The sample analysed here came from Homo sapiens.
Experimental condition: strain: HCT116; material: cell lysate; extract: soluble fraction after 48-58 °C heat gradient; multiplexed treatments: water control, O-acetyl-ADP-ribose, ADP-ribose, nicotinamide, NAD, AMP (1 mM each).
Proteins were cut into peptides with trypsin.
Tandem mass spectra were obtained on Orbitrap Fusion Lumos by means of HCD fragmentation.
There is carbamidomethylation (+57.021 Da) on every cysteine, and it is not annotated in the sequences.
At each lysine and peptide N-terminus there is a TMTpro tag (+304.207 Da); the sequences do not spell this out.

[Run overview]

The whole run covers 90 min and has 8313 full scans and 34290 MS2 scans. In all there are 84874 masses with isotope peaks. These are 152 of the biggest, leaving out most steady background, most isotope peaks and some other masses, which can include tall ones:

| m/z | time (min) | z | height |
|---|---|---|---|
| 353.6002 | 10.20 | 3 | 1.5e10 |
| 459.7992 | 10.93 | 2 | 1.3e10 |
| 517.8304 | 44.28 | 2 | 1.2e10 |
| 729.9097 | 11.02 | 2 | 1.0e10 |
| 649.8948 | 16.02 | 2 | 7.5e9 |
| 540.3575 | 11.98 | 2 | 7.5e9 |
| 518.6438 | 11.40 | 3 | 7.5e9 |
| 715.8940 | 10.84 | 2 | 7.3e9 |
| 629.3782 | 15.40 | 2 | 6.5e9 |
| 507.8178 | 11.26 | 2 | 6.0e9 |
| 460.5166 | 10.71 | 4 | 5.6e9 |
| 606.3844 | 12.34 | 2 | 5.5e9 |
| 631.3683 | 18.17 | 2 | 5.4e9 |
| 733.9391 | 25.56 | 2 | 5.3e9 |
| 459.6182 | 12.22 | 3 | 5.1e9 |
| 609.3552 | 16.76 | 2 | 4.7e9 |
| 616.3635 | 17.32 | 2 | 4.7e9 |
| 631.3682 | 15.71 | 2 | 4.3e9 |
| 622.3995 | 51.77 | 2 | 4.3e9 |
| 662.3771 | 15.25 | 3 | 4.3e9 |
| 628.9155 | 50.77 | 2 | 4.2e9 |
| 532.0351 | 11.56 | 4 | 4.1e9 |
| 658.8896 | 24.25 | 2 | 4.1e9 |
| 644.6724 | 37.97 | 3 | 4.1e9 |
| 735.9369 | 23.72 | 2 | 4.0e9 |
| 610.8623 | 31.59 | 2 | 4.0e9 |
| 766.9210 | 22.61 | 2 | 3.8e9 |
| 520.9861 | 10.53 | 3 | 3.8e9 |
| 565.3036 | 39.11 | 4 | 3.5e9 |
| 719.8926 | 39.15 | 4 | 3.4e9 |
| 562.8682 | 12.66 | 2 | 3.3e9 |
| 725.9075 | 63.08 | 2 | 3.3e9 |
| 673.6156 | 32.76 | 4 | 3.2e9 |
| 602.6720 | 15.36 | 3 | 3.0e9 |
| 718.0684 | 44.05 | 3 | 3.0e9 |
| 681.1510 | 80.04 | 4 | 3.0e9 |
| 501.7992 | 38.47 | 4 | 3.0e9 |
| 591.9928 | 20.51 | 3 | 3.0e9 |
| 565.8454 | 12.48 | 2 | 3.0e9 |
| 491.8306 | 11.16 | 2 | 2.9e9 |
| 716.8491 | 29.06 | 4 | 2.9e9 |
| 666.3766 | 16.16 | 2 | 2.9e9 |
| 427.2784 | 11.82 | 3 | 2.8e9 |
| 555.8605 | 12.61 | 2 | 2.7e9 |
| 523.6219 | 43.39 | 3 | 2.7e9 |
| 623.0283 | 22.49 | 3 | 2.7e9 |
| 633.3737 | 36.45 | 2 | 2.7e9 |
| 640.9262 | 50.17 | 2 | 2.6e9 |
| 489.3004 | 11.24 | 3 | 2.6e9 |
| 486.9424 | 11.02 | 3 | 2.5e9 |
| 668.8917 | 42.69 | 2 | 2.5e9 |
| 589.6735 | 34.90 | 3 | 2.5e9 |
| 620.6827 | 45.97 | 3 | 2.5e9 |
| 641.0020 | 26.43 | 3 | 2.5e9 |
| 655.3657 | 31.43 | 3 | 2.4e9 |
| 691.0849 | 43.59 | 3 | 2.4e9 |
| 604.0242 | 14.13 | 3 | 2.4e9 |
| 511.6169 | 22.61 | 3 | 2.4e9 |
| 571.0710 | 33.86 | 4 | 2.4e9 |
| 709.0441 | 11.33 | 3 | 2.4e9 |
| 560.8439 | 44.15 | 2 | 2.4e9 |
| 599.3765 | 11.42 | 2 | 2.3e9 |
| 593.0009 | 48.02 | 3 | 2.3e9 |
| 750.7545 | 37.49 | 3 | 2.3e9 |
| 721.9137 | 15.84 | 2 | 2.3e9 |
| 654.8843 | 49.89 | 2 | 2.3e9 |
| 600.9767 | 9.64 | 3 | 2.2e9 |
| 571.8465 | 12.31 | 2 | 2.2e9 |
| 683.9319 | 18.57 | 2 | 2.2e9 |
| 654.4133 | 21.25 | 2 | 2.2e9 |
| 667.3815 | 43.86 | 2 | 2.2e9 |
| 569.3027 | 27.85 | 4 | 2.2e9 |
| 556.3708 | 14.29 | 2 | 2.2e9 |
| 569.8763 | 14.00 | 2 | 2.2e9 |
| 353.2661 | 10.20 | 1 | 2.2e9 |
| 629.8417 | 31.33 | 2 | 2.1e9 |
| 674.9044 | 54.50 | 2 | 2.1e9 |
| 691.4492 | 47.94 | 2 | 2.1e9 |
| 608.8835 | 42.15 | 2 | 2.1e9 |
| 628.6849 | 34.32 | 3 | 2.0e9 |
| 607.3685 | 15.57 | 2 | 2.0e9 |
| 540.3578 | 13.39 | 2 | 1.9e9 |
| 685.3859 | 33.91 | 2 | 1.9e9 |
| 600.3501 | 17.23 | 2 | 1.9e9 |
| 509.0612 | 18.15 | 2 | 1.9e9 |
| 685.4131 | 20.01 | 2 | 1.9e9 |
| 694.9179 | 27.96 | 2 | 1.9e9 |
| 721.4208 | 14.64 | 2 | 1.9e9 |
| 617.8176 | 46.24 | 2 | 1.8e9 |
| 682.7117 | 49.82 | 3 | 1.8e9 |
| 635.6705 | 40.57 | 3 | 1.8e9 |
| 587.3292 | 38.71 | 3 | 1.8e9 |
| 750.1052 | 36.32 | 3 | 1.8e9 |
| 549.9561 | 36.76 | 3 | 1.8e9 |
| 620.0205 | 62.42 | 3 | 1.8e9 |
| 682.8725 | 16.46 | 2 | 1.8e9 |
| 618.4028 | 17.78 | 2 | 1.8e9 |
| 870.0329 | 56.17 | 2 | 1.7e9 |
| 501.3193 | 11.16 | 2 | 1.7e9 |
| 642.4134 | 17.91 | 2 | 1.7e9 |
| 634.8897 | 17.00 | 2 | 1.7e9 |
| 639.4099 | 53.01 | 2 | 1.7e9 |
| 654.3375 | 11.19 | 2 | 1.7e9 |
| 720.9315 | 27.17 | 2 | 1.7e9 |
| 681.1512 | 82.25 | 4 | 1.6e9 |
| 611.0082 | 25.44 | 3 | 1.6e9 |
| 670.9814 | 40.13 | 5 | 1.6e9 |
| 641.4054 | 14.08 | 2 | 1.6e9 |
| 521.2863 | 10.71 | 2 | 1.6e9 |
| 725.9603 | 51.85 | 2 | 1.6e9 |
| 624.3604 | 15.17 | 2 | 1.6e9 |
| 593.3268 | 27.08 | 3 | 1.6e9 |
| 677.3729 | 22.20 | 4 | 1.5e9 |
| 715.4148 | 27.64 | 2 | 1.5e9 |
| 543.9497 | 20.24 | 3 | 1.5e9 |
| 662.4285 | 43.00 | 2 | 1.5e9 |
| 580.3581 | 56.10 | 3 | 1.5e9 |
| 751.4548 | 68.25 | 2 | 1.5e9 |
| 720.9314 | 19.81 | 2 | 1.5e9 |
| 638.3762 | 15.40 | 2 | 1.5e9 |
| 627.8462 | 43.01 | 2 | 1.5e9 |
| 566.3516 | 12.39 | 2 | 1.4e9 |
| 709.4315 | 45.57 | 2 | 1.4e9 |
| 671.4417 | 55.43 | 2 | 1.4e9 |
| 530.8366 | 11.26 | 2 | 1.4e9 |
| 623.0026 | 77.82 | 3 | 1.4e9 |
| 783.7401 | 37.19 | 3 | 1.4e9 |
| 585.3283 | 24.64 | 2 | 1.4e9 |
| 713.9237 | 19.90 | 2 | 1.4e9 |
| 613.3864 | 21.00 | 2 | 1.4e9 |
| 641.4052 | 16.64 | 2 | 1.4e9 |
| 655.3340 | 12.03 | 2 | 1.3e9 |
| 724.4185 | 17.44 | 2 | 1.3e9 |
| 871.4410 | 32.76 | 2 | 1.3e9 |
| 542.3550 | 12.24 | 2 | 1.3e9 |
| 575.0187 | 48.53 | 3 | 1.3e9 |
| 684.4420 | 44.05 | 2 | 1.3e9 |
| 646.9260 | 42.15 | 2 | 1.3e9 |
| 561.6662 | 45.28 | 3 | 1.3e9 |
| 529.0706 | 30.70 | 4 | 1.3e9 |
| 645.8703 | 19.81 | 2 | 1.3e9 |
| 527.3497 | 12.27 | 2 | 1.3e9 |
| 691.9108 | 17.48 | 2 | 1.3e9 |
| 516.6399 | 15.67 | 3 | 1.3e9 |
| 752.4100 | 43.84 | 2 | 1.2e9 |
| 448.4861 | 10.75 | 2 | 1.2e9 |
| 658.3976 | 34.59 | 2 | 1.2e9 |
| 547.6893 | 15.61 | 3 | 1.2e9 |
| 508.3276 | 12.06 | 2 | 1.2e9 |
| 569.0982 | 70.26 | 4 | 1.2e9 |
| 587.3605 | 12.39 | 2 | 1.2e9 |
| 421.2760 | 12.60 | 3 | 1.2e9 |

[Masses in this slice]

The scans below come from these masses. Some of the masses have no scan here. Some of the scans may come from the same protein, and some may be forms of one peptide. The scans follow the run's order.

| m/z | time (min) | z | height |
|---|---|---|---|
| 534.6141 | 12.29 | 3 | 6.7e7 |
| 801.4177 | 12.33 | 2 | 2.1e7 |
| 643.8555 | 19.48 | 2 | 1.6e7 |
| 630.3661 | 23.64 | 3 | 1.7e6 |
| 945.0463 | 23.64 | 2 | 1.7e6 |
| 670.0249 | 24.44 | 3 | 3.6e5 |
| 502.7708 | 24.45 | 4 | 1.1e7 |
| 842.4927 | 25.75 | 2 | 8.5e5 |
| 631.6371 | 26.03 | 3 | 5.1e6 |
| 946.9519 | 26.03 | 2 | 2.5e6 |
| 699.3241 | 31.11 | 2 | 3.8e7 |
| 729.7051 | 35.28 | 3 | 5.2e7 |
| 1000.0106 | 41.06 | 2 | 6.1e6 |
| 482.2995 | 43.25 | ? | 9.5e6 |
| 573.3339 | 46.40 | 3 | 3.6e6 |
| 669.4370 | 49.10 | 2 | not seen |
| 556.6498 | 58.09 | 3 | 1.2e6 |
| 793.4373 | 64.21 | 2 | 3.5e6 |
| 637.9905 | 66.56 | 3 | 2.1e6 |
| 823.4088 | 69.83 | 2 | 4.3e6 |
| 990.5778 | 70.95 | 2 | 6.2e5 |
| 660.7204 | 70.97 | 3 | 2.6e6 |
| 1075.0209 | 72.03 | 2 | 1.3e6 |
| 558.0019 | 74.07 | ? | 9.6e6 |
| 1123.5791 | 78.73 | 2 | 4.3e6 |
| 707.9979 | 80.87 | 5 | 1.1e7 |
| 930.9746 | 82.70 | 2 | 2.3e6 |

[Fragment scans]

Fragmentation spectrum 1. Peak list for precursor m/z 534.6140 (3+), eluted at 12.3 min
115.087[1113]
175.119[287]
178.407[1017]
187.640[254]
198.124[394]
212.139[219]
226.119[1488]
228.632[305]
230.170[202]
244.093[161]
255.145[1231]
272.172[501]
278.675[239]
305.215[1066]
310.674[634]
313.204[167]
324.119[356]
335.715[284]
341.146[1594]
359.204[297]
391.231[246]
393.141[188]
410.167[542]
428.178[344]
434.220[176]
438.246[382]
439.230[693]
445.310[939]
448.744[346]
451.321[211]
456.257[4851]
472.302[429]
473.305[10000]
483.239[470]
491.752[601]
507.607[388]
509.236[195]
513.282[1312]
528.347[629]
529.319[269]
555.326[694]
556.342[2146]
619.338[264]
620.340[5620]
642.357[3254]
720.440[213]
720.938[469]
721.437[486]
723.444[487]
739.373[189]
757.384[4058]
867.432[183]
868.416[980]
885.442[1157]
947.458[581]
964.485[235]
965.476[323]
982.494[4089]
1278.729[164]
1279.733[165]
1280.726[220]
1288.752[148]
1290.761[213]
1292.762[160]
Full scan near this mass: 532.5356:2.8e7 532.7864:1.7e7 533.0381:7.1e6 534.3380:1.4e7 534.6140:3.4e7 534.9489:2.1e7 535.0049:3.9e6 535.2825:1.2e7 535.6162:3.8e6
Fragment matches: 175.119 y1, 198.124 int PQ-CO, 226.119 int PQ, 228.632 y4^2, 244.093 int QD, 255.145 y2-NH3, 272.172 y2, 305.215 cleaved tag, 341.146 int PQD, 359.204 y3, 428.178 int PQDS, 434.220 y8-H2O^2, 438.246 y4-H2O, 439.230 y4-NH3, 445.310 a2, 456.257 y4, 473.305 b2, 483.239 y9-NH3^2, 491.752 y9^2, 513.282 parent-CH4SO^3, 555.326 y5, 556.342 b3-CH4SO, 620.340 b3, 642.357 y6, 739.373 y7-H2O, 757.384 y7, 867.432 y8-H2O, 868.416 y8-NH3, 885.442 y8, 964.485 y9-H2O, 965.476 y9-NH3, 982.494 y9
Candidates, best first: {"PAM[Oxidation]PQDSVPSPR": "confident, 99%"}

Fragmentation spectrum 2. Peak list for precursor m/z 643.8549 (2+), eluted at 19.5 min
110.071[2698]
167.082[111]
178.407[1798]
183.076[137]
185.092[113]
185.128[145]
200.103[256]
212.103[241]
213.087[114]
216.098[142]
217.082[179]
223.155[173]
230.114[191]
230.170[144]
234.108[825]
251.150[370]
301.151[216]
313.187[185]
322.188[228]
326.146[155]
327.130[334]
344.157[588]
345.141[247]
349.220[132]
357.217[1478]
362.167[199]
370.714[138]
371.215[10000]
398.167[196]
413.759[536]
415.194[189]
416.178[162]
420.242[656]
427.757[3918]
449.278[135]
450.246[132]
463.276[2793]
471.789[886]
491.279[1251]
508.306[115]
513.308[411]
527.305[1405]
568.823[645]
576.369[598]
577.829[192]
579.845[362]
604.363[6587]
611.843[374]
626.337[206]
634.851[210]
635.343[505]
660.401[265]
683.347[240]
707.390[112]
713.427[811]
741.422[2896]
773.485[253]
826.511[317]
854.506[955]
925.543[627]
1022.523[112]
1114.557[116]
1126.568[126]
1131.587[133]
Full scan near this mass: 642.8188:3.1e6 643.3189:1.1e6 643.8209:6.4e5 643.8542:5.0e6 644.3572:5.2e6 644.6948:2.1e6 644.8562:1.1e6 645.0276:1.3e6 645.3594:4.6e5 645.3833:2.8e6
Fragment matches: 110.071 immonium H, 185.128 int AL, 200.103 int AQ, 212.103 int QT-H2O, 216.098 y2-H2O, 217.082 y2-NH3, 223.155 int LH-CO, 230.114 int QT, 234.108 y2, 251.150 int LH, 301.151 int AQT, 313.187 int LAQ, 322.188 int ALH, 344.157 y3-H2O, 345.141 y3-NH3, 362.167 y3, 371.215 b4^2, 415.194 y4-H2O, 416.178 y4-NH3, 420.242 b1, 427.757 b5^2, 450.246 int HLAQ, 463.276 b6^2, 491.279 b2, 527.305 b7^2, 568.823 b8-H2O^2, 576.369 a3, 577.829 b8^2, 604.363 b3, 634.851 parent-H2O^2, 635.343 parent-NH3^2, 683.347 y6, 713.427 a4, 741.422 b4, 826.511 a5, 854.506 b5, 925.543 b6
Candidates, best first: {"DALHLAQTN": "confident, 99%"}

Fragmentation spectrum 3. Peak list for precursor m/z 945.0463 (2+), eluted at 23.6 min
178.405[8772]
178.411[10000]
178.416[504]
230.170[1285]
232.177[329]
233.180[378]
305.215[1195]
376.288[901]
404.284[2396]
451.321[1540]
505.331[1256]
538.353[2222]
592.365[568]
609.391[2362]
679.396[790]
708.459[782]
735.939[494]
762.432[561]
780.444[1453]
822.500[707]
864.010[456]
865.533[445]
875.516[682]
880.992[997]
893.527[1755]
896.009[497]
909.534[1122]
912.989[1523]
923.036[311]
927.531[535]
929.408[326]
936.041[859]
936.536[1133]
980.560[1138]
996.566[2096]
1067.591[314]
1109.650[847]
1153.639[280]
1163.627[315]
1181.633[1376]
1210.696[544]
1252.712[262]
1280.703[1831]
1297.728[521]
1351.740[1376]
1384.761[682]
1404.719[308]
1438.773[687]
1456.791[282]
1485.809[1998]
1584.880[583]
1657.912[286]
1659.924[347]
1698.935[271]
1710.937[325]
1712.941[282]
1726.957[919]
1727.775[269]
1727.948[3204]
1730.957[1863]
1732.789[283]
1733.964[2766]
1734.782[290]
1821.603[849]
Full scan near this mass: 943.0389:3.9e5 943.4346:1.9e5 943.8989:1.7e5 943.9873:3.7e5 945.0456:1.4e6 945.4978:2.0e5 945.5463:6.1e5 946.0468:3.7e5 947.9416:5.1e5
Fragment matches: 305.215 cleaved tag, 376.288 a1, 404.284 b1, 451.321 y1, 505.331 b2, 538.353 y2, 592.365 b3, 609.391 y3, 679.396 b4, 708.459 y4, 762.432 b5-H2O, 780.444 b5, 822.500 y5, 865.533 a6, 875.516 b6-H2O, 893.527 b6, 909.534 y6, 936.041 parent-H2O^2, 936.536 parent-NH3^2, 980.560 b7, 996.566 y7, 1067.591 b8, 1109.650 y8, 1153.639 a9, 1163.627 b9-H2O, 1181.633 b9, 1210.696 y9, 1252.712 a10, 1280.703 b10, 1297.728 y10, 1351.740 b11, 1384.761 y11, 1438.773 b12, 1485.809 y12
Candidates, best first: {"VTSSTISSNVASK": "confident, 99%"}

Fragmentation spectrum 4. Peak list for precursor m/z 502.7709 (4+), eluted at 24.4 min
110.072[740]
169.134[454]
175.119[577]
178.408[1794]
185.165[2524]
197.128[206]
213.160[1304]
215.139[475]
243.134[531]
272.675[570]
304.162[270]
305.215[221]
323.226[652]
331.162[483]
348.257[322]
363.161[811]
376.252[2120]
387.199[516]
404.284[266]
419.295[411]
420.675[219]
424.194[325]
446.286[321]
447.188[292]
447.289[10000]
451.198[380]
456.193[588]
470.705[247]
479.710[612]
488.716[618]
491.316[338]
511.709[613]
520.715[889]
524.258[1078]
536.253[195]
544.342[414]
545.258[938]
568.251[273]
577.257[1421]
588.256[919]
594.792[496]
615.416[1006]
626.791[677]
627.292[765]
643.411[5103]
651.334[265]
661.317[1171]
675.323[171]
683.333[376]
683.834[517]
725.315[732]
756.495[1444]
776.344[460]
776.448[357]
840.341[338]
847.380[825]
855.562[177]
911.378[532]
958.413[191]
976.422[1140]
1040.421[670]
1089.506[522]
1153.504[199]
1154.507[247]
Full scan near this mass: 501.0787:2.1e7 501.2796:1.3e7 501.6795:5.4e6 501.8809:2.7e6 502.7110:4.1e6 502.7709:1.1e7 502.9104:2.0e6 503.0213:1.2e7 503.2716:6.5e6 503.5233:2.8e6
Fragment matches: 110.072 immonium H, 169.134 int PV-CO, 175.119 y1, 185.165 int VL-CO, 197.128 int PV, 213.160 int VL, 215.139 int IE-CO, 243.134 int IE, 304.162 y2, 305.215 cleaved tag, 331.162 y5-CH4SO^2, 348.257 a1, 363.161 y5^2, 376.252 b1, 387.199 y3-CH4SO, 419.295 a2, 420.675 y6^2, 424.194 y7-CH4SO^2, 447.188 y7-H2O^2, 447.289 b2, 451.198 y3, 456.193 y7^2, 488.716 y8-CH4SO^2, 511.709 y8-H2O^2, 520.715 y8^2, 524.258 y4-CH4SO, 544.342 b3, 545.258 y9-CH4SO^2, 568.251 y9-H2O^2, 577.257 y9^2, 588.256 y4, 594.792 y10-CH4SO^2, 615.416 a4, 626.791 y10^2, 627.292 y10^2 M+1, 643.411 b4, 651.334 y11-CH4SO^2, 661.317 y5-CH4SO, 683.333 y11^2, 683.834 y11^2 M+1, 725.315 y5, 756.495 b5, 776.344 y6-CH4SO, 840.341 y6, 847.380 y7-CH4SO, 855.562 b6, 911.378 y7, 976.422 y8-CH4SO, 1040.421 y8, 1089.506 y9-CH4SO, 1153.504 y9, 1154.507 y9 M+1
Candidates, best first: {"AAPVLVIEADHHM[Oxidation]ER": "confident, 99%"}

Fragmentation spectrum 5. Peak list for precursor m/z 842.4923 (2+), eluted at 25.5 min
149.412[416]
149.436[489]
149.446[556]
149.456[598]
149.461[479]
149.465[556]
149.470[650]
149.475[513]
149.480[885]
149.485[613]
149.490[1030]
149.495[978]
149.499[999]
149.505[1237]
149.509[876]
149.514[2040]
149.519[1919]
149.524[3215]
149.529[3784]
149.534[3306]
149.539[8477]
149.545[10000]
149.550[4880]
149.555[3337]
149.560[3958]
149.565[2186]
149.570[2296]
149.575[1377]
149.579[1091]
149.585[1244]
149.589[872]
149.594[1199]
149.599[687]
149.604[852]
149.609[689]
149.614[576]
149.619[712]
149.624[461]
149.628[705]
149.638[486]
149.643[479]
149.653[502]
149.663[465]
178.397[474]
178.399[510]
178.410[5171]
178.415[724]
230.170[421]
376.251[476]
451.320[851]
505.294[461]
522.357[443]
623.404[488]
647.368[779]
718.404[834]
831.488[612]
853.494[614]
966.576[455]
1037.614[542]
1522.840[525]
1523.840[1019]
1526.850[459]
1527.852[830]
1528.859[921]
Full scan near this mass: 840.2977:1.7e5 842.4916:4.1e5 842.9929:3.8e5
Fragment matches: 376.251 b1, 451.320 y1, 505.294 b2, 522.357 y2, 623.404 y3, 647.368 b4, 718.404 b5, 831.488 b6, 853.494 y5, 966.576 y6, 1037.614 y7
Candidates, best first: {"AEAAALTETAK": "probable, 90%"}

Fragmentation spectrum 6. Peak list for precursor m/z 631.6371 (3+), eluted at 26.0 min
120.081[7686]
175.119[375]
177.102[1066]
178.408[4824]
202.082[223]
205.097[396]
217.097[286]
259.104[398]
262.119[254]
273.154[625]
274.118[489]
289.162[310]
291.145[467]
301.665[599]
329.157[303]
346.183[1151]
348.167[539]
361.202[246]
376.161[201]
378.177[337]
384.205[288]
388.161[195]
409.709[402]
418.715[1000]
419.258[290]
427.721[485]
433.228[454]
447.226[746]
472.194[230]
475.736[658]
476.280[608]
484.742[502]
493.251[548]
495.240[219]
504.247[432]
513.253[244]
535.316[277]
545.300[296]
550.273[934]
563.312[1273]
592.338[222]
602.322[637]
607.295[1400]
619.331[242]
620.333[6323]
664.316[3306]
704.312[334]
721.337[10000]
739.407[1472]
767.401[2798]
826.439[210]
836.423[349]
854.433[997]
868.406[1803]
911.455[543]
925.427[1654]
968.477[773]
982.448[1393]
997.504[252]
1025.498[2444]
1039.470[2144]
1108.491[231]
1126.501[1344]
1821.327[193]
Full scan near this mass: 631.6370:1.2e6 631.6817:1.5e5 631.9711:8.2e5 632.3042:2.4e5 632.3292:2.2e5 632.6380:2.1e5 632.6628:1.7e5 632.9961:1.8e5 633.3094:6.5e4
Fragment matches: 120.081 immonium F, 175.119 y1, 177.102 int GF-CO, 202.082 int GGS, 205.097 int GF, 259.104 int GGSG, 262.119 int GGF, 289.162 y3, 329.157 y4-NH3, 346.183 y4, 419.258 b2, 476.280 b3, 493.251 y5, 535.316 a4, 545.300 b4-H2O, 550.273 y6, 563.312 b4, 592.338 a5, 602.322 b5-H2O, 607.295 y7, 620.333 b5, 664.316 y8, 704.312 y9-NH3, 721.337 y9, 739.407 a6, 767.401 b6, 826.439 a7, 836.423 b7-H2O, 854.433 b7, 868.406 y10, 911.455 b8, 925.427 y11, 968.477 b9, 982.448 y12, 997.504 a10, 1025.498 b10, 1039.470 y13, 1108.491 y14-H2O, 1126.501 y14
Candidates, best first: {"GGGSGFSGGGFGGGGFGGGR": "confident, 99%"}

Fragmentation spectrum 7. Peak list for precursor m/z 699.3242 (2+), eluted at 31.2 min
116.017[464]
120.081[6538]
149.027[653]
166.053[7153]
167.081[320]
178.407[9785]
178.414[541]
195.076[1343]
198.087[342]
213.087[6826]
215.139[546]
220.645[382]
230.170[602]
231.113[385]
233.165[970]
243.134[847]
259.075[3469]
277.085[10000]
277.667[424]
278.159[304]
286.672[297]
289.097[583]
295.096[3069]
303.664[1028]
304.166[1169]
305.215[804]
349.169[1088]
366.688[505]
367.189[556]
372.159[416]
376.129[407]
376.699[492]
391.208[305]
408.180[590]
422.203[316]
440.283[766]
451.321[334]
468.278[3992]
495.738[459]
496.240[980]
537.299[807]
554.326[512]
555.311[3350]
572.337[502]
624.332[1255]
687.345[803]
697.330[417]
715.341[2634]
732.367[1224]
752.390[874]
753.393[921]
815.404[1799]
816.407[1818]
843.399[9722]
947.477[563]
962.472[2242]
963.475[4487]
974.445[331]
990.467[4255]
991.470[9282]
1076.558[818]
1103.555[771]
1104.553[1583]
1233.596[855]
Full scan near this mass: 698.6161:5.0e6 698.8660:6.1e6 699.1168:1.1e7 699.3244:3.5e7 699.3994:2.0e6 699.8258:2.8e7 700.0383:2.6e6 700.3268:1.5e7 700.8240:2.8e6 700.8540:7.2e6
Fragment matches: 120.081 immonium F, 166.053 y1, 215.139 int IE-CO, 243.134 int IE, 277.085 y2-H2O, 289.097 int CQ, 295.096 y2, 305.215 cleaved tag, 376.129 int SCQ, 408.180 y3, 440.283 a1, 468.278 b1, 537.299 b2-H2O, 555.311 b2, 687.345 a3, 697.330 b3-H2O, 715.341 b3, 815.404 a4, 816.407 a4 M+1, 843.399 b4, 962.472 a5, 990.467 b5, 1103.555 b6
Candidates, best first: {"YSCQFIEM[Oxidation]": "confident, 99%"}

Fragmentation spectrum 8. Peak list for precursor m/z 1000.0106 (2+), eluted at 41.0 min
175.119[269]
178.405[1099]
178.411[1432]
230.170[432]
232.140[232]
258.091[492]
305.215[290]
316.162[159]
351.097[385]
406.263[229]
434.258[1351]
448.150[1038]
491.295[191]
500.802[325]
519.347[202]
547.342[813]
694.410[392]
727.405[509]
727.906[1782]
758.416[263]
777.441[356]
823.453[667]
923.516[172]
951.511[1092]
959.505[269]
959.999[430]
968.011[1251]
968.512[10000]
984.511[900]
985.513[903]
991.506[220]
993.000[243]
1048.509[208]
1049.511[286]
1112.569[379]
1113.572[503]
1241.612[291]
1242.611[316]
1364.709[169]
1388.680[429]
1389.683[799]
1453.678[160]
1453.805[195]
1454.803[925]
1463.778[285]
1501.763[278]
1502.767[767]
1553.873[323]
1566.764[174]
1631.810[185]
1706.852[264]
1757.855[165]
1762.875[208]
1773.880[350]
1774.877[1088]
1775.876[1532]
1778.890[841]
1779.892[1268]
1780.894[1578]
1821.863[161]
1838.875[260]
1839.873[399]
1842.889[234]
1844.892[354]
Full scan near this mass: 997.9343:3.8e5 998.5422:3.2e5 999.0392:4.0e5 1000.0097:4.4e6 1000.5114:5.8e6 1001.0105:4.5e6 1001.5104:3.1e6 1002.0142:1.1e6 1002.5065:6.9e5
Fragment matches: 175.119 y1, 305.215 cleaved tag, 406.263 a1, 434.258 b1, 519.347 a2, 547.342 b2, 694.410 b3, 758.416 y7-CH4SO, 823.453 b4, 923.516 a5, 951.511 b5, 968.011 parent-CH4SO^2, 984.511 y9-CH4SO, 985.513 y9-CH4SO M+1, 991.506 parent-NH3^2, 1048.509 y9, 1112.569 y10-CH4SO, 1113.572 y10-CH4SO M+1, 1241.612 y11-CH4SO, 1242.611 y11-CH4SO M+1, 1388.680 y12-CH4SO, 1501.763 y13-CH4SO
Candidates, best first: {"EIFEQPESVVNTM[Oxidation]R": "probable, 90%"}

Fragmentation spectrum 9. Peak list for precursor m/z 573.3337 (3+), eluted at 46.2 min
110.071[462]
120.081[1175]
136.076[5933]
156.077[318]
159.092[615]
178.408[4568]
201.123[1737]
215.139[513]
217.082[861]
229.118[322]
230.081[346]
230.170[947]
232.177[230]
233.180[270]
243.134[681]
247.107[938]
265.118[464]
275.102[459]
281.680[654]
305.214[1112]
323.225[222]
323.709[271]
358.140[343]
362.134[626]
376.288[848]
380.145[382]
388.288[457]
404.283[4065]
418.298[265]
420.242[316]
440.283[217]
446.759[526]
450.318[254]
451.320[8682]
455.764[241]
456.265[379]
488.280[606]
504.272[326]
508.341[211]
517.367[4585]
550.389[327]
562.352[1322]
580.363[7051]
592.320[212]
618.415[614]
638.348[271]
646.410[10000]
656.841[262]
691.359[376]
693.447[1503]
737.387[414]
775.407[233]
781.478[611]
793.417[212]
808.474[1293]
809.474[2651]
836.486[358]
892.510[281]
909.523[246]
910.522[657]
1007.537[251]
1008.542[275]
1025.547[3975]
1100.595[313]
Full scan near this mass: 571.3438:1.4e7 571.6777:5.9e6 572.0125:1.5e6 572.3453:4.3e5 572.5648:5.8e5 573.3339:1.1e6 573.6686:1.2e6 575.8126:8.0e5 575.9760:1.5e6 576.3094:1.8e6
Fragment matches: 136.076 immonium Y, 201.123 int DL-CO, 215.139 int IE-CO, 217.082 int TD, 229.118 int DL, 243.134 int IE, 247.107 int YT-H2O, 265.118 int YT, 281.680 y2-H2O^2, 305.214 cleaved tag, 362.134 int YTD-H2O, 376.288 a1, 380.145 int YTD, 404.283 b1, 451.320 y1, 517.367 b2, 562.352 y2-H2O, 580.363 y2, 618.415 a3, 646.410 b3, 693.447 y3, 781.478 a4, 808.474 y4, 809.474 b4, 892.510 b5-H2O, 909.523 y5, 910.522 b5, 1007.537 b6-H2O, 1008.542 b6-H2O M+1, 1025.547 b6
Candidates, best first: {"VIEYTDLEK": "confident, 99%"}

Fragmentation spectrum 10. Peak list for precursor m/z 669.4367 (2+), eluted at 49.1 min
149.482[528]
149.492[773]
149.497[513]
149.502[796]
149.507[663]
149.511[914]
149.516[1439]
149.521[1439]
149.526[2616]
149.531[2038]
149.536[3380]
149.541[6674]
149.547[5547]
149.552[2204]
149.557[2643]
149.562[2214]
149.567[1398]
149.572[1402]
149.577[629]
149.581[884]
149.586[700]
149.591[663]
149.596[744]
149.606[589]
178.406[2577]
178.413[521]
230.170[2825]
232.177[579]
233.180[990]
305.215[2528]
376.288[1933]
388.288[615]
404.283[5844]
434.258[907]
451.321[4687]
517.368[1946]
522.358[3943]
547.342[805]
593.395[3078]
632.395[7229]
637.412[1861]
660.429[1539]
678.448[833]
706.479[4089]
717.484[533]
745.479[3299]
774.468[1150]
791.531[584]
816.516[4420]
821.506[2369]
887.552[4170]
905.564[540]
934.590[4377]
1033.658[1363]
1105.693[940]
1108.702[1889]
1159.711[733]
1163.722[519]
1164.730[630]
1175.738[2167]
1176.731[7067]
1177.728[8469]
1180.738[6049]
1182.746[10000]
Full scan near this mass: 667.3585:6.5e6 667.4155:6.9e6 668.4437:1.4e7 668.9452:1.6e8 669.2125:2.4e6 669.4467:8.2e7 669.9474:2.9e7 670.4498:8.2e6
Fragment matches: 305.215 cleaved tag, 376.288 a1, 404.283 b1, 451.321 y1, 517.368 b2, 522.358 y2, 593.395 y3, 632.395 b3, 660.429 parent-H2O^2, 706.479 y4, 717.484 a4, 745.479 b4, 816.516 b5, 821.506 y5, 887.552 b6, 934.590 y6
Candidates, best first: {"VLDLAAK": "confident, 99%"}

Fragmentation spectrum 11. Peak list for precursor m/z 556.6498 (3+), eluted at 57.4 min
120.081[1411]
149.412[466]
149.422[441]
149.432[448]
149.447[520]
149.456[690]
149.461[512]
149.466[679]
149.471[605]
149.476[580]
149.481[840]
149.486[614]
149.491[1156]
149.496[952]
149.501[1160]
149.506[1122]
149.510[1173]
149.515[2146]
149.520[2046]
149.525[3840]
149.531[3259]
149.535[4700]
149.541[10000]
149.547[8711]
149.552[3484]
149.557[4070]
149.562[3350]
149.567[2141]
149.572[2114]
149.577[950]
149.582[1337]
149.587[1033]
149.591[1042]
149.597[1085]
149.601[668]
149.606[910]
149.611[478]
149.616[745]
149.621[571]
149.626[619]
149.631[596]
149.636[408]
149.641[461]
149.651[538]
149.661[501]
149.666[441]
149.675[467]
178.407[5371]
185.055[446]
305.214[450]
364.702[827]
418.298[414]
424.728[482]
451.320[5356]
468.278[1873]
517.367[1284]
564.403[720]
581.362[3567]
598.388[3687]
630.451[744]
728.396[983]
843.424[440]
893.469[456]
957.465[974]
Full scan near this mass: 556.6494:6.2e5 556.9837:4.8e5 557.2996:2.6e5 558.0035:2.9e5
Fragment matches: 120.081 immonium F, 305.214 cleaved tag, 451.320 y1, 468.278 b1, 581.362 b2, 598.388 y2, 728.396 b3, 843.424 b4, 893.469 b5-CH4SO, 957.465 b5
Candidates, best first: {"YLM[Oxidation]DNLFK": "confident, 99%"}

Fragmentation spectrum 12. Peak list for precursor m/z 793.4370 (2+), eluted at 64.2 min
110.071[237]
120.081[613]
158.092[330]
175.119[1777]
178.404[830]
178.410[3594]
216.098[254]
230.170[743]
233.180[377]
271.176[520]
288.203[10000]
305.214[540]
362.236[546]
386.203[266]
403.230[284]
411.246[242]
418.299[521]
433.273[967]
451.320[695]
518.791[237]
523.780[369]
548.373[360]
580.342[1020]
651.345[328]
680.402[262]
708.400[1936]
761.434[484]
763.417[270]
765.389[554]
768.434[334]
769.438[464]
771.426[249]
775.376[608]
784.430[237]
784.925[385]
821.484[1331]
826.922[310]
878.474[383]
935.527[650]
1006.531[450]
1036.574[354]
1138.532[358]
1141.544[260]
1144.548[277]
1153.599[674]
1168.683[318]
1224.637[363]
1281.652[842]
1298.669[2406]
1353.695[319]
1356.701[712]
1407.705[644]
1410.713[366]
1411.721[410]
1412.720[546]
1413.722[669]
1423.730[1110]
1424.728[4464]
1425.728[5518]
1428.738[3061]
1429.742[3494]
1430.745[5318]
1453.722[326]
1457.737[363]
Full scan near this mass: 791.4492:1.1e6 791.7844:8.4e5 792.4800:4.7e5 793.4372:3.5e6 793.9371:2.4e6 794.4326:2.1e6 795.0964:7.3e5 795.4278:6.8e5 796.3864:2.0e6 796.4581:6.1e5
Fragment matches: 120.081 immonium F, 158.092 y1-NH3, 175.119 y1, 216.098 int NT, 271.176 y2-NH3, 288.203 y2, 305.214 cleaved tag, 362.236 b1, 386.203 y3-NH3, 403.230 y3, 433.273 b2, 580.342 b3, 651.345 y5, 680.402 a4, 708.400 b4, 765.389 y6, 784.430 parent-H2O^2, 784.925 parent-NH3^2, 821.484 b5, 878.474 y7, 935.527 b6, 1006.531 y8, 1036.574 b7, 1153.599 y9, 1224.637 y10, 1281.652 b9-NH3, 1298.669 b9
Candidates, best first: {"GAFQINTFDLR": "confident, 99%"}

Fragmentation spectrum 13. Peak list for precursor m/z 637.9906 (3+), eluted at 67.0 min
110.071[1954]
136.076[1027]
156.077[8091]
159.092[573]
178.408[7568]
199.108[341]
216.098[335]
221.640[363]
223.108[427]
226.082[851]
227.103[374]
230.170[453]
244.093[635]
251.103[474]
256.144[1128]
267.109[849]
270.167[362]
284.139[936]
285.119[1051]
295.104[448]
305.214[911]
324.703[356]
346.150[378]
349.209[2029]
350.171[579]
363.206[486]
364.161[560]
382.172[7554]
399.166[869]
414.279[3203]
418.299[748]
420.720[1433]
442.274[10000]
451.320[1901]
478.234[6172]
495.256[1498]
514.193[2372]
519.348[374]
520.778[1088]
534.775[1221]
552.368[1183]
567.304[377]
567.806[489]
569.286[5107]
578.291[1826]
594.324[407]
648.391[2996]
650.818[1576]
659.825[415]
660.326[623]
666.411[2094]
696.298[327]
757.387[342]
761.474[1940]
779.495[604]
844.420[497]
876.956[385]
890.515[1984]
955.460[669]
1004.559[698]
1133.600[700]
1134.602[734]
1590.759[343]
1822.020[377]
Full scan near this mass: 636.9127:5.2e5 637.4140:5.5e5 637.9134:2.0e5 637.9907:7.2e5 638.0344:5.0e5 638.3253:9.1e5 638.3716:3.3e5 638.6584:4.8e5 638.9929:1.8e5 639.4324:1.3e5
Fragment matches: 110.071 immonium H, 136.076 immonium Y, 156.077 y1, 159.092 immonium W, 199.108 int PE-CO, 221.640 b1^2, 223.108 int SY-CO, 227.103 int PE, 251.103 int SY, 256.144 int PW-CO, 267.109 y2-H2O, 270.167 b2^2, 284.139 int PW, 285.119 y2, 305.214 cleaved tag, 350.171 int SYV, 363.206 b3^2, 364.161 y3-H2O, 382.172 y3, 399.166 int PWD, 414.279 a1, 420.720 b4^2, 442.274 b1, 478.234 b5^2, 495.256 y4, 514.193 int PWDD, 534.775 b6^2, 569.286 b7-H2O^2, 578.291 b7^2, 594.324 y5, 650.818 b8-H2O^2, 659.825 b8^2, 660.326 b8^2 M+1, 757.387 y6, 844.420 y7, 955.460 b5
Candidates, best first: {"HPWDDISYVLPEH": "confident, 99%"}

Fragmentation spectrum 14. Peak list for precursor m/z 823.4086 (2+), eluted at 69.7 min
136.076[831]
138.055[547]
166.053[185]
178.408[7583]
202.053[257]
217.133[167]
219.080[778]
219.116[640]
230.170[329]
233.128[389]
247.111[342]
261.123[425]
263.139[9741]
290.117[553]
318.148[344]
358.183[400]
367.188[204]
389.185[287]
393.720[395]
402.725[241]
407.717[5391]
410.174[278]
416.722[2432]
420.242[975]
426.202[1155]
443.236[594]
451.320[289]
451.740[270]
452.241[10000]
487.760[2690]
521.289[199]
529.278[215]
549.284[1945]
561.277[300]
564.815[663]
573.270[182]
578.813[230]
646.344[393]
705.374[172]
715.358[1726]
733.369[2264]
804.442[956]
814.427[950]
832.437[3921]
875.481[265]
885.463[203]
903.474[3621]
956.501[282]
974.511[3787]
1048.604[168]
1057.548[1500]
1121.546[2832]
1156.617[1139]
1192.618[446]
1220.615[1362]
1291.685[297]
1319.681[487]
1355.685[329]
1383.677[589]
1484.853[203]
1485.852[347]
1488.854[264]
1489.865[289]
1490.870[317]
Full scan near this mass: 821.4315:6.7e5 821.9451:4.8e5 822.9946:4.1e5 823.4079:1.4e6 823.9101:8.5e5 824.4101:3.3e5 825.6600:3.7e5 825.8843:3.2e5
Fragment matches: 136.076 immonium Y, 219.080 int AM[Oxidation], 219.116 int M[Oxidation]V-CO, 233.128 int YP-CO, 247.111 int M[Oxidation]V, 261.123 int YP, 263.139 y2, 290.117 int AAM[Oxidation], 318.148 int AM[Oxidation]V, 389.185 int VAAM[Oxidation], 410.174 int M[Oxidation]VY, 420.242 b1, 426.202 y3, 521.289 a2, 549.284 b2, 573.270 int PSVAAM[Oxidation], 705.374 a4, 715.358 b4-H2O, 733.369 b4, 804.442 a5, 814.427 b5-H2O, 832.437 b5, 875.481 a6, 885.463 b6-H2O, 903.474 b6, 956.501 b7-H2O, 974.511 b7, 1057.548 b8-CH4SO, 1121.546 b8, 1156.617 b9-CH4SO, 1192.618 a9, 1220.615 b9, 1319.681 b10-CH4SO, 1355.685 a10, 1383.677 b10
Candidates, best first: {"DEPSVAAM[Oxidation]VYPF": "confident, 99%"}

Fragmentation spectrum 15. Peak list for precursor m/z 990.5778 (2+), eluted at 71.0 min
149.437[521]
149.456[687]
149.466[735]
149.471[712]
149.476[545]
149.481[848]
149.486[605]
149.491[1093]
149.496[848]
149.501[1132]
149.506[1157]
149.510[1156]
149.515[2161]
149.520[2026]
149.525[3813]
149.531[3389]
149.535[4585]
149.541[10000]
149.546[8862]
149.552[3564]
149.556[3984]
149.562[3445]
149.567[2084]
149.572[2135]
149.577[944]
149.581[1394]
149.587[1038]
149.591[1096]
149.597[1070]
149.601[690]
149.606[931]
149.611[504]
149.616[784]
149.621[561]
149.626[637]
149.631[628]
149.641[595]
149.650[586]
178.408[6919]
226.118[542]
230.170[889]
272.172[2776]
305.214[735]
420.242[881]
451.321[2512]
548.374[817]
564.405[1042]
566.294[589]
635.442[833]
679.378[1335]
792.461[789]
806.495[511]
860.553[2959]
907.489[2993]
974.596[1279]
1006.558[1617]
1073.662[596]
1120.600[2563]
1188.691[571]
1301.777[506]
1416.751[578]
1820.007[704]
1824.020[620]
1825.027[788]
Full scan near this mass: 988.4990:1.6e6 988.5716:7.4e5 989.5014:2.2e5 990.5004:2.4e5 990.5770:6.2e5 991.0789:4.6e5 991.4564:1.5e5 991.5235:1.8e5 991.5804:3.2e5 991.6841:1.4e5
Fragment matches: 305.214 cleaved tag, 451.321 y1, 564.405 y2, 566.294 b2, 635.442 y3, 679.378 b3, 792.461 b4, 860.553 y5, 907.489 b5, 974.596 y6, 1006.558 b6, 1073.662 y7, 1120.600 b7, 1188.691 y8, 1301.777 y9, 1416.751 b10
Candidates, best first: {"TCILDVNPQALK": "confident, 99%"}

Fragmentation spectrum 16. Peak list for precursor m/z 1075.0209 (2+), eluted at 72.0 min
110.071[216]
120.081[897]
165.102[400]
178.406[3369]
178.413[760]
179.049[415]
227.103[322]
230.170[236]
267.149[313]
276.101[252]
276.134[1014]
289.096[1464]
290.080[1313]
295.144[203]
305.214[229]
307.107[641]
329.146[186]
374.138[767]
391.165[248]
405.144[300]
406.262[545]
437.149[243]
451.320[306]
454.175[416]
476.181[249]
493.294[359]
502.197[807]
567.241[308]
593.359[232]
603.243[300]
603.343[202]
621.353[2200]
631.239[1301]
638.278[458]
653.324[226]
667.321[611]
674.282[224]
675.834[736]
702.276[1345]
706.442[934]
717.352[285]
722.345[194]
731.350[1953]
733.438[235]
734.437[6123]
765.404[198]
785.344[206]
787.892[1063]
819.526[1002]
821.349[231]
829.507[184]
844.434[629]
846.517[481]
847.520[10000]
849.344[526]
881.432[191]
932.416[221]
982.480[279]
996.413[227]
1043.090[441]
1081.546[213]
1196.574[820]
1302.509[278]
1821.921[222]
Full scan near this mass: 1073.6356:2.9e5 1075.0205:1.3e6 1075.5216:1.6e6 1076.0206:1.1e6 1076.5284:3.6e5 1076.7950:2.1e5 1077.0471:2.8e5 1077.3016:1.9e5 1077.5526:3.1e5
Fragment matches: 120.081 immonium F, 179.049 y1, 227.103 int PE, 267.149 int FF-CO, 276.101 int M[Oxidation]Q, 276.134 int FQ, 289.096 y2-H2O, 290.080 y2-NH3, 295.144 int FF, 305.214 cleaved tag, 307.107 y2, 329.146 int QEA, 374.138 int PEM[Oxidation], 405.144 int EM[Oxidation]Q, 406.262 b1, 437.149 y3-NH3, 454.175 y3, 476.181 int M[Oxidation]QEA, 493.294 b2, 502.197 int PEM[Oxidation]Q, 593.359 a3, 603.343 b3-H2O, 621.353 b3, 631.239 int PEM[Oxidation]QE, 702.276 int PEM[Oxidation]QEA, 706.442 a4, 734.437 b4, 819.526 a5, 829.507 b5-H2O, 847.520 b5, 1302.509 y10
Candidates, best first: {"TSQLIPEM[Oxidation]QEAFFQC": "confident, 98%"}

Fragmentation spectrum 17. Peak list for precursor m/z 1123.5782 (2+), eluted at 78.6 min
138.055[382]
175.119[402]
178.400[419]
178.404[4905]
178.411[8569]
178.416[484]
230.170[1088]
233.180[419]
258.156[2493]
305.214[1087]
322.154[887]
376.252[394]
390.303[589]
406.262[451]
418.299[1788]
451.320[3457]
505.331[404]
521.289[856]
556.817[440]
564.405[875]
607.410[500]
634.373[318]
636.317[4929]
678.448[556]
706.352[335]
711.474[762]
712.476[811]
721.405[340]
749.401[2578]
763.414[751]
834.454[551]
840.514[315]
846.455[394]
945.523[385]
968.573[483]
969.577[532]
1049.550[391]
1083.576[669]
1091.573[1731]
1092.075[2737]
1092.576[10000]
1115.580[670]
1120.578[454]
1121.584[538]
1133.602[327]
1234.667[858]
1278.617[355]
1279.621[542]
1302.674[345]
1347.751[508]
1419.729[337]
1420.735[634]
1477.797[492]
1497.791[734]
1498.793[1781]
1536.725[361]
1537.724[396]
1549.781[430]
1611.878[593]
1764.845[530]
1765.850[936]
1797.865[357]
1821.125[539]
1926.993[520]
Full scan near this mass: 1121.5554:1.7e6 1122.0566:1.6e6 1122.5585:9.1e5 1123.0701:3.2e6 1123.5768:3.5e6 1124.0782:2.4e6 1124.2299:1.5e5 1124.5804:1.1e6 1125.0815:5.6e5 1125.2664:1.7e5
Fragment matches: 175.119 y1, 258.156 y2-CH4SO, 305.214 cleaved tag, 322.154 y2, 390.303 a1, 418.299 b1, 505.331 b2, 634.373 b3, 706.352 y12^2, 763.414 b4, 834.454 b5, 1049.550 b7, 1120.578 b8, 1121.584 b8 M+1
Candidates, best first: {"LSEEASQALIEAYVDM[Oxidation]R isolated at M+1": "likely, 75%", "something else": "unlikely, 25%"}

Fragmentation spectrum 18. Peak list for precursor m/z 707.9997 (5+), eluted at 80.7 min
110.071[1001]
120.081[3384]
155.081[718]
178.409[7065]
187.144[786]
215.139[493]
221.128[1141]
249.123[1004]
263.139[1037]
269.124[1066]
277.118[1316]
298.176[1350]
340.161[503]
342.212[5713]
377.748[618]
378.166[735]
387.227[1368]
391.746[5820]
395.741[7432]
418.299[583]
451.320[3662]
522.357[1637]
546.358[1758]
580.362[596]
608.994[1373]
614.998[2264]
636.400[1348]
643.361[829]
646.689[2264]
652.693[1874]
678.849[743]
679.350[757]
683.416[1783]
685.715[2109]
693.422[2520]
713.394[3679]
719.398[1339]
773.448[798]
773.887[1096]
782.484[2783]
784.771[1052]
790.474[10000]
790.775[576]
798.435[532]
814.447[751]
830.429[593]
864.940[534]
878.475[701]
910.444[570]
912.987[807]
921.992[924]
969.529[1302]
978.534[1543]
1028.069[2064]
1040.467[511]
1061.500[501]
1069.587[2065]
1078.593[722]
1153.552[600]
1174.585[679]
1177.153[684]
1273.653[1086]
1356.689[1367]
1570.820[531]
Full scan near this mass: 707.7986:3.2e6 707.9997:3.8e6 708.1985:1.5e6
Fragment matches: 110.071 immonium H, 120.081 immonium F, 155.081 int PG, 187.144 int TI-CO, 215.139 int TI, 221.128 int TF-CO, 249.123 int TF, 269.124 int PGN, 277.118 int FE, 340.161 int PGNA, 342.212 b3^2, 378.166 int TFE, 387.227 y5-NH3^2, 391.746 b4^2, 395.741 y5^2, 418.299 b1, 451.320 y1, 522.357 y2, 546.358 b2, 614.998 b14^3, 636.400 y3, 652.693 b15^3, 683.416 b3, 685.715 b16^3, 693.422 y4, 719.398 b17^3, 773.448 y5-NH3, 782.484 b4, 790.474 y5, 790.775 b19^3, 814.447 b12^2, 878.475 b13^2, 912.987 b14-H2O^2, 921.992 b14^2, 969.529 b15-H2O^2, 978.534 b15^2, 1028.069 b16^2, 1069.587 b17-H2O^2, 1078.593 b17^2, 1177.153 b19-NH3^2
Candidates, best first: {"LQHVPGTQPHLDQSIVTITFEVPGNAK isolated at M+1": "confident, 99%"}

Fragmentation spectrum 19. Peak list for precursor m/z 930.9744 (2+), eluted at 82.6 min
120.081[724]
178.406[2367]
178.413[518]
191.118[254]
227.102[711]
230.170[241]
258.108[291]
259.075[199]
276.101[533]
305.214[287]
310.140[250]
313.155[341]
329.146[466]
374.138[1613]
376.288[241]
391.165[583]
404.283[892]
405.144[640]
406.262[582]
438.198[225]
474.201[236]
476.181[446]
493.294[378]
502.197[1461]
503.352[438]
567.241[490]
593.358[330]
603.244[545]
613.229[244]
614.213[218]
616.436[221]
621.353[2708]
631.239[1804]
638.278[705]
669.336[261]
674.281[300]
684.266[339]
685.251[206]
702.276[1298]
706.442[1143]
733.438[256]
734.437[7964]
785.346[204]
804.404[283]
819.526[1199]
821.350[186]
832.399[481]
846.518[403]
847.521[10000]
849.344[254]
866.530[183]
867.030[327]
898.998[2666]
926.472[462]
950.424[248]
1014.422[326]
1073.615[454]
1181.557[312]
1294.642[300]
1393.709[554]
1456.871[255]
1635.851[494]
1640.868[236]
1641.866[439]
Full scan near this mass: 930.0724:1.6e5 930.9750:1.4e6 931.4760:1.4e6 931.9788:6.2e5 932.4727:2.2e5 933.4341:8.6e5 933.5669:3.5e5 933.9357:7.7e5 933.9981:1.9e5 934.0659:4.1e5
Against scan 16, the neutral mass is about 288.09 Da lighter. Shared peaks include scan 16's b1, b2, b3, b4 and b5. Moved by the same mass: scan 16's y10 to 1014.422 (y8 here).
Fragment matches: 120.081 immonium F, 227.102 int PE, 258.108 int QE, 276.101 int M[Oxidation]Q, 305.214 cleaved tag, 313.155 y2, 329.146 int QEA, 374.138 int PEM[Oxidation], 405.144 int EM[Oxidation]Q, 406.262 b1, 476.181 int M[Oxidation]QEA, 493.294 b2, 502.197 int PEM[Oxidation]Q, 593.358 a3, 621.353 b3, 631.239 int PEM[Oxidation]QE, 702.276 int PEM[Oxidation]QEA, 706.442 a4, 734.437 b4, 819.526 a5, 847.521 b5, 950.424 y8-CH4SO, 1014.422 y8, 1073.615 b7
Candidates, best first: {"TSQLIPEM[Oxidation]QEAFF": "confident, 99%"}

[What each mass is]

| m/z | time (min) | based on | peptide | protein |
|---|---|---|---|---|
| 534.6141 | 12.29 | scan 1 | PAM[Oxidation]PQDSVPSPR | ACLY |
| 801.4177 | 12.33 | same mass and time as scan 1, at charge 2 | PAM[Oxidation]PQDSVPSPR | ACLY |
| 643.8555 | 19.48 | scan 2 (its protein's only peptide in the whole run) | DALHLAQTN | TATDN1 (rests on one peptide) |
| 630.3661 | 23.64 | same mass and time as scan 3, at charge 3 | VTSSTISSNVASK | KRT2 (or a close relative), a contaminant |
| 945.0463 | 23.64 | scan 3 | VTSSTISSNVASK | KRT2 (or a close relative), a contaminant |
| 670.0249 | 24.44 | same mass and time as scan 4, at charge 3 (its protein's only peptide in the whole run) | AAPVLVIEADHHM[Oxidation]ER | TK2 (rests on one peptide) |
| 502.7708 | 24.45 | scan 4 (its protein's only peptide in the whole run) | AAPVLVIEADHHM[Oxidation]ER | TK2 (rests on one peptide) |
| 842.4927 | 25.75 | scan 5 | AEAAALTETAK | ABCC4 |
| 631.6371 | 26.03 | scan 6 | GGGSGFSGGGFGGGGFGGGR | KRT2 (or a close relative), a contaminant |
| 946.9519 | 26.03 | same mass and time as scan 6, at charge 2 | GGGSGFSGGGFGGGGFGGGR | KRT2 (or a close relative), a contaminant |
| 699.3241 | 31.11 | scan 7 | YSCQFIEM[Oxidation] | ACLY |
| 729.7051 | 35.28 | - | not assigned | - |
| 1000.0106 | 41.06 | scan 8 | EIFEQPESVVNTM[Oxidation]R | GFPT1 |
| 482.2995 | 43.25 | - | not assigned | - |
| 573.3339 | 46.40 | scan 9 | VIEYTDLEK | ABCC4 |
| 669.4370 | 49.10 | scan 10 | VLDLAAK | ACLY |
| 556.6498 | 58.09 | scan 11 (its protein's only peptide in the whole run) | YLM[Oxidation]DNLFK | BNIP2 (rests on one peptide) |
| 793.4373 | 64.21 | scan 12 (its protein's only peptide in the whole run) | GAFQINTFDLR | LAMP2 (rests on one peptide) |
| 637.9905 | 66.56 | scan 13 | HPWDDISYVLPEH | ACLY |
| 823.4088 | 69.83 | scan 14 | DEPSVAAM[Oxidation]VYPF | ACLY |
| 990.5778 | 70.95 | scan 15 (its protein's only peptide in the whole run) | TCILDVNPQALK | PALS2 (rests on one peptide) |
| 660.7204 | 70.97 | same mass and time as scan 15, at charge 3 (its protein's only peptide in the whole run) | TCILDVNPQALK | PALS2 (rests on one peptide) |
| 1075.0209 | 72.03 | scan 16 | TSQLIPEM[Oxidation]QEAFFQC | MCM4 |
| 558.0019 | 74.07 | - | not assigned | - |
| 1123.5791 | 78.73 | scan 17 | LSEEASQALIEAYVDM[Oxidation]R isolated at M+1 (uncertain) | MCM4, if the peptide is right |
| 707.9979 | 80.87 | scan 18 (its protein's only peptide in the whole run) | LQHVPGTQPHLDQSIVTITFEVPGNAK isolated at M+1 | ZNG1E (or a close relative) (rests on one peptide) |
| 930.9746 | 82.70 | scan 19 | TSQLIPEM[Oxidation]QEAFF | MCM4 |

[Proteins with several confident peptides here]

- Scans 1, 7, 10, 13 and 14: 5 peptides of ATP-citrate synthase (ACLY, P53396). These scans cover residues 214-220, 472-483, 522-533, 885-892 and 1086-1098 of its 1101 residues.
- Scans 3 and 6: 2 peptides of Keratin, type II cytoskeletal 2 epidermal (KRT2, P35908), a common contaminant. These scans cover residues 103-122 and 503-515 of its 639 residues.
- Scans 5 and 9: 2 peptides of ATP-binding cassette sub-family C member 4 (ABCC4, O15439). These scans cover residues 1013-1021 and 1279-1289 of its 1325 residues.
- Scans 16 and 19: 2 peptides of DNA replication licensing factor MCM4 (MCM4, P33991). These scans cover residues 292-306 of its 863 residues. Scan 17 may belong here too.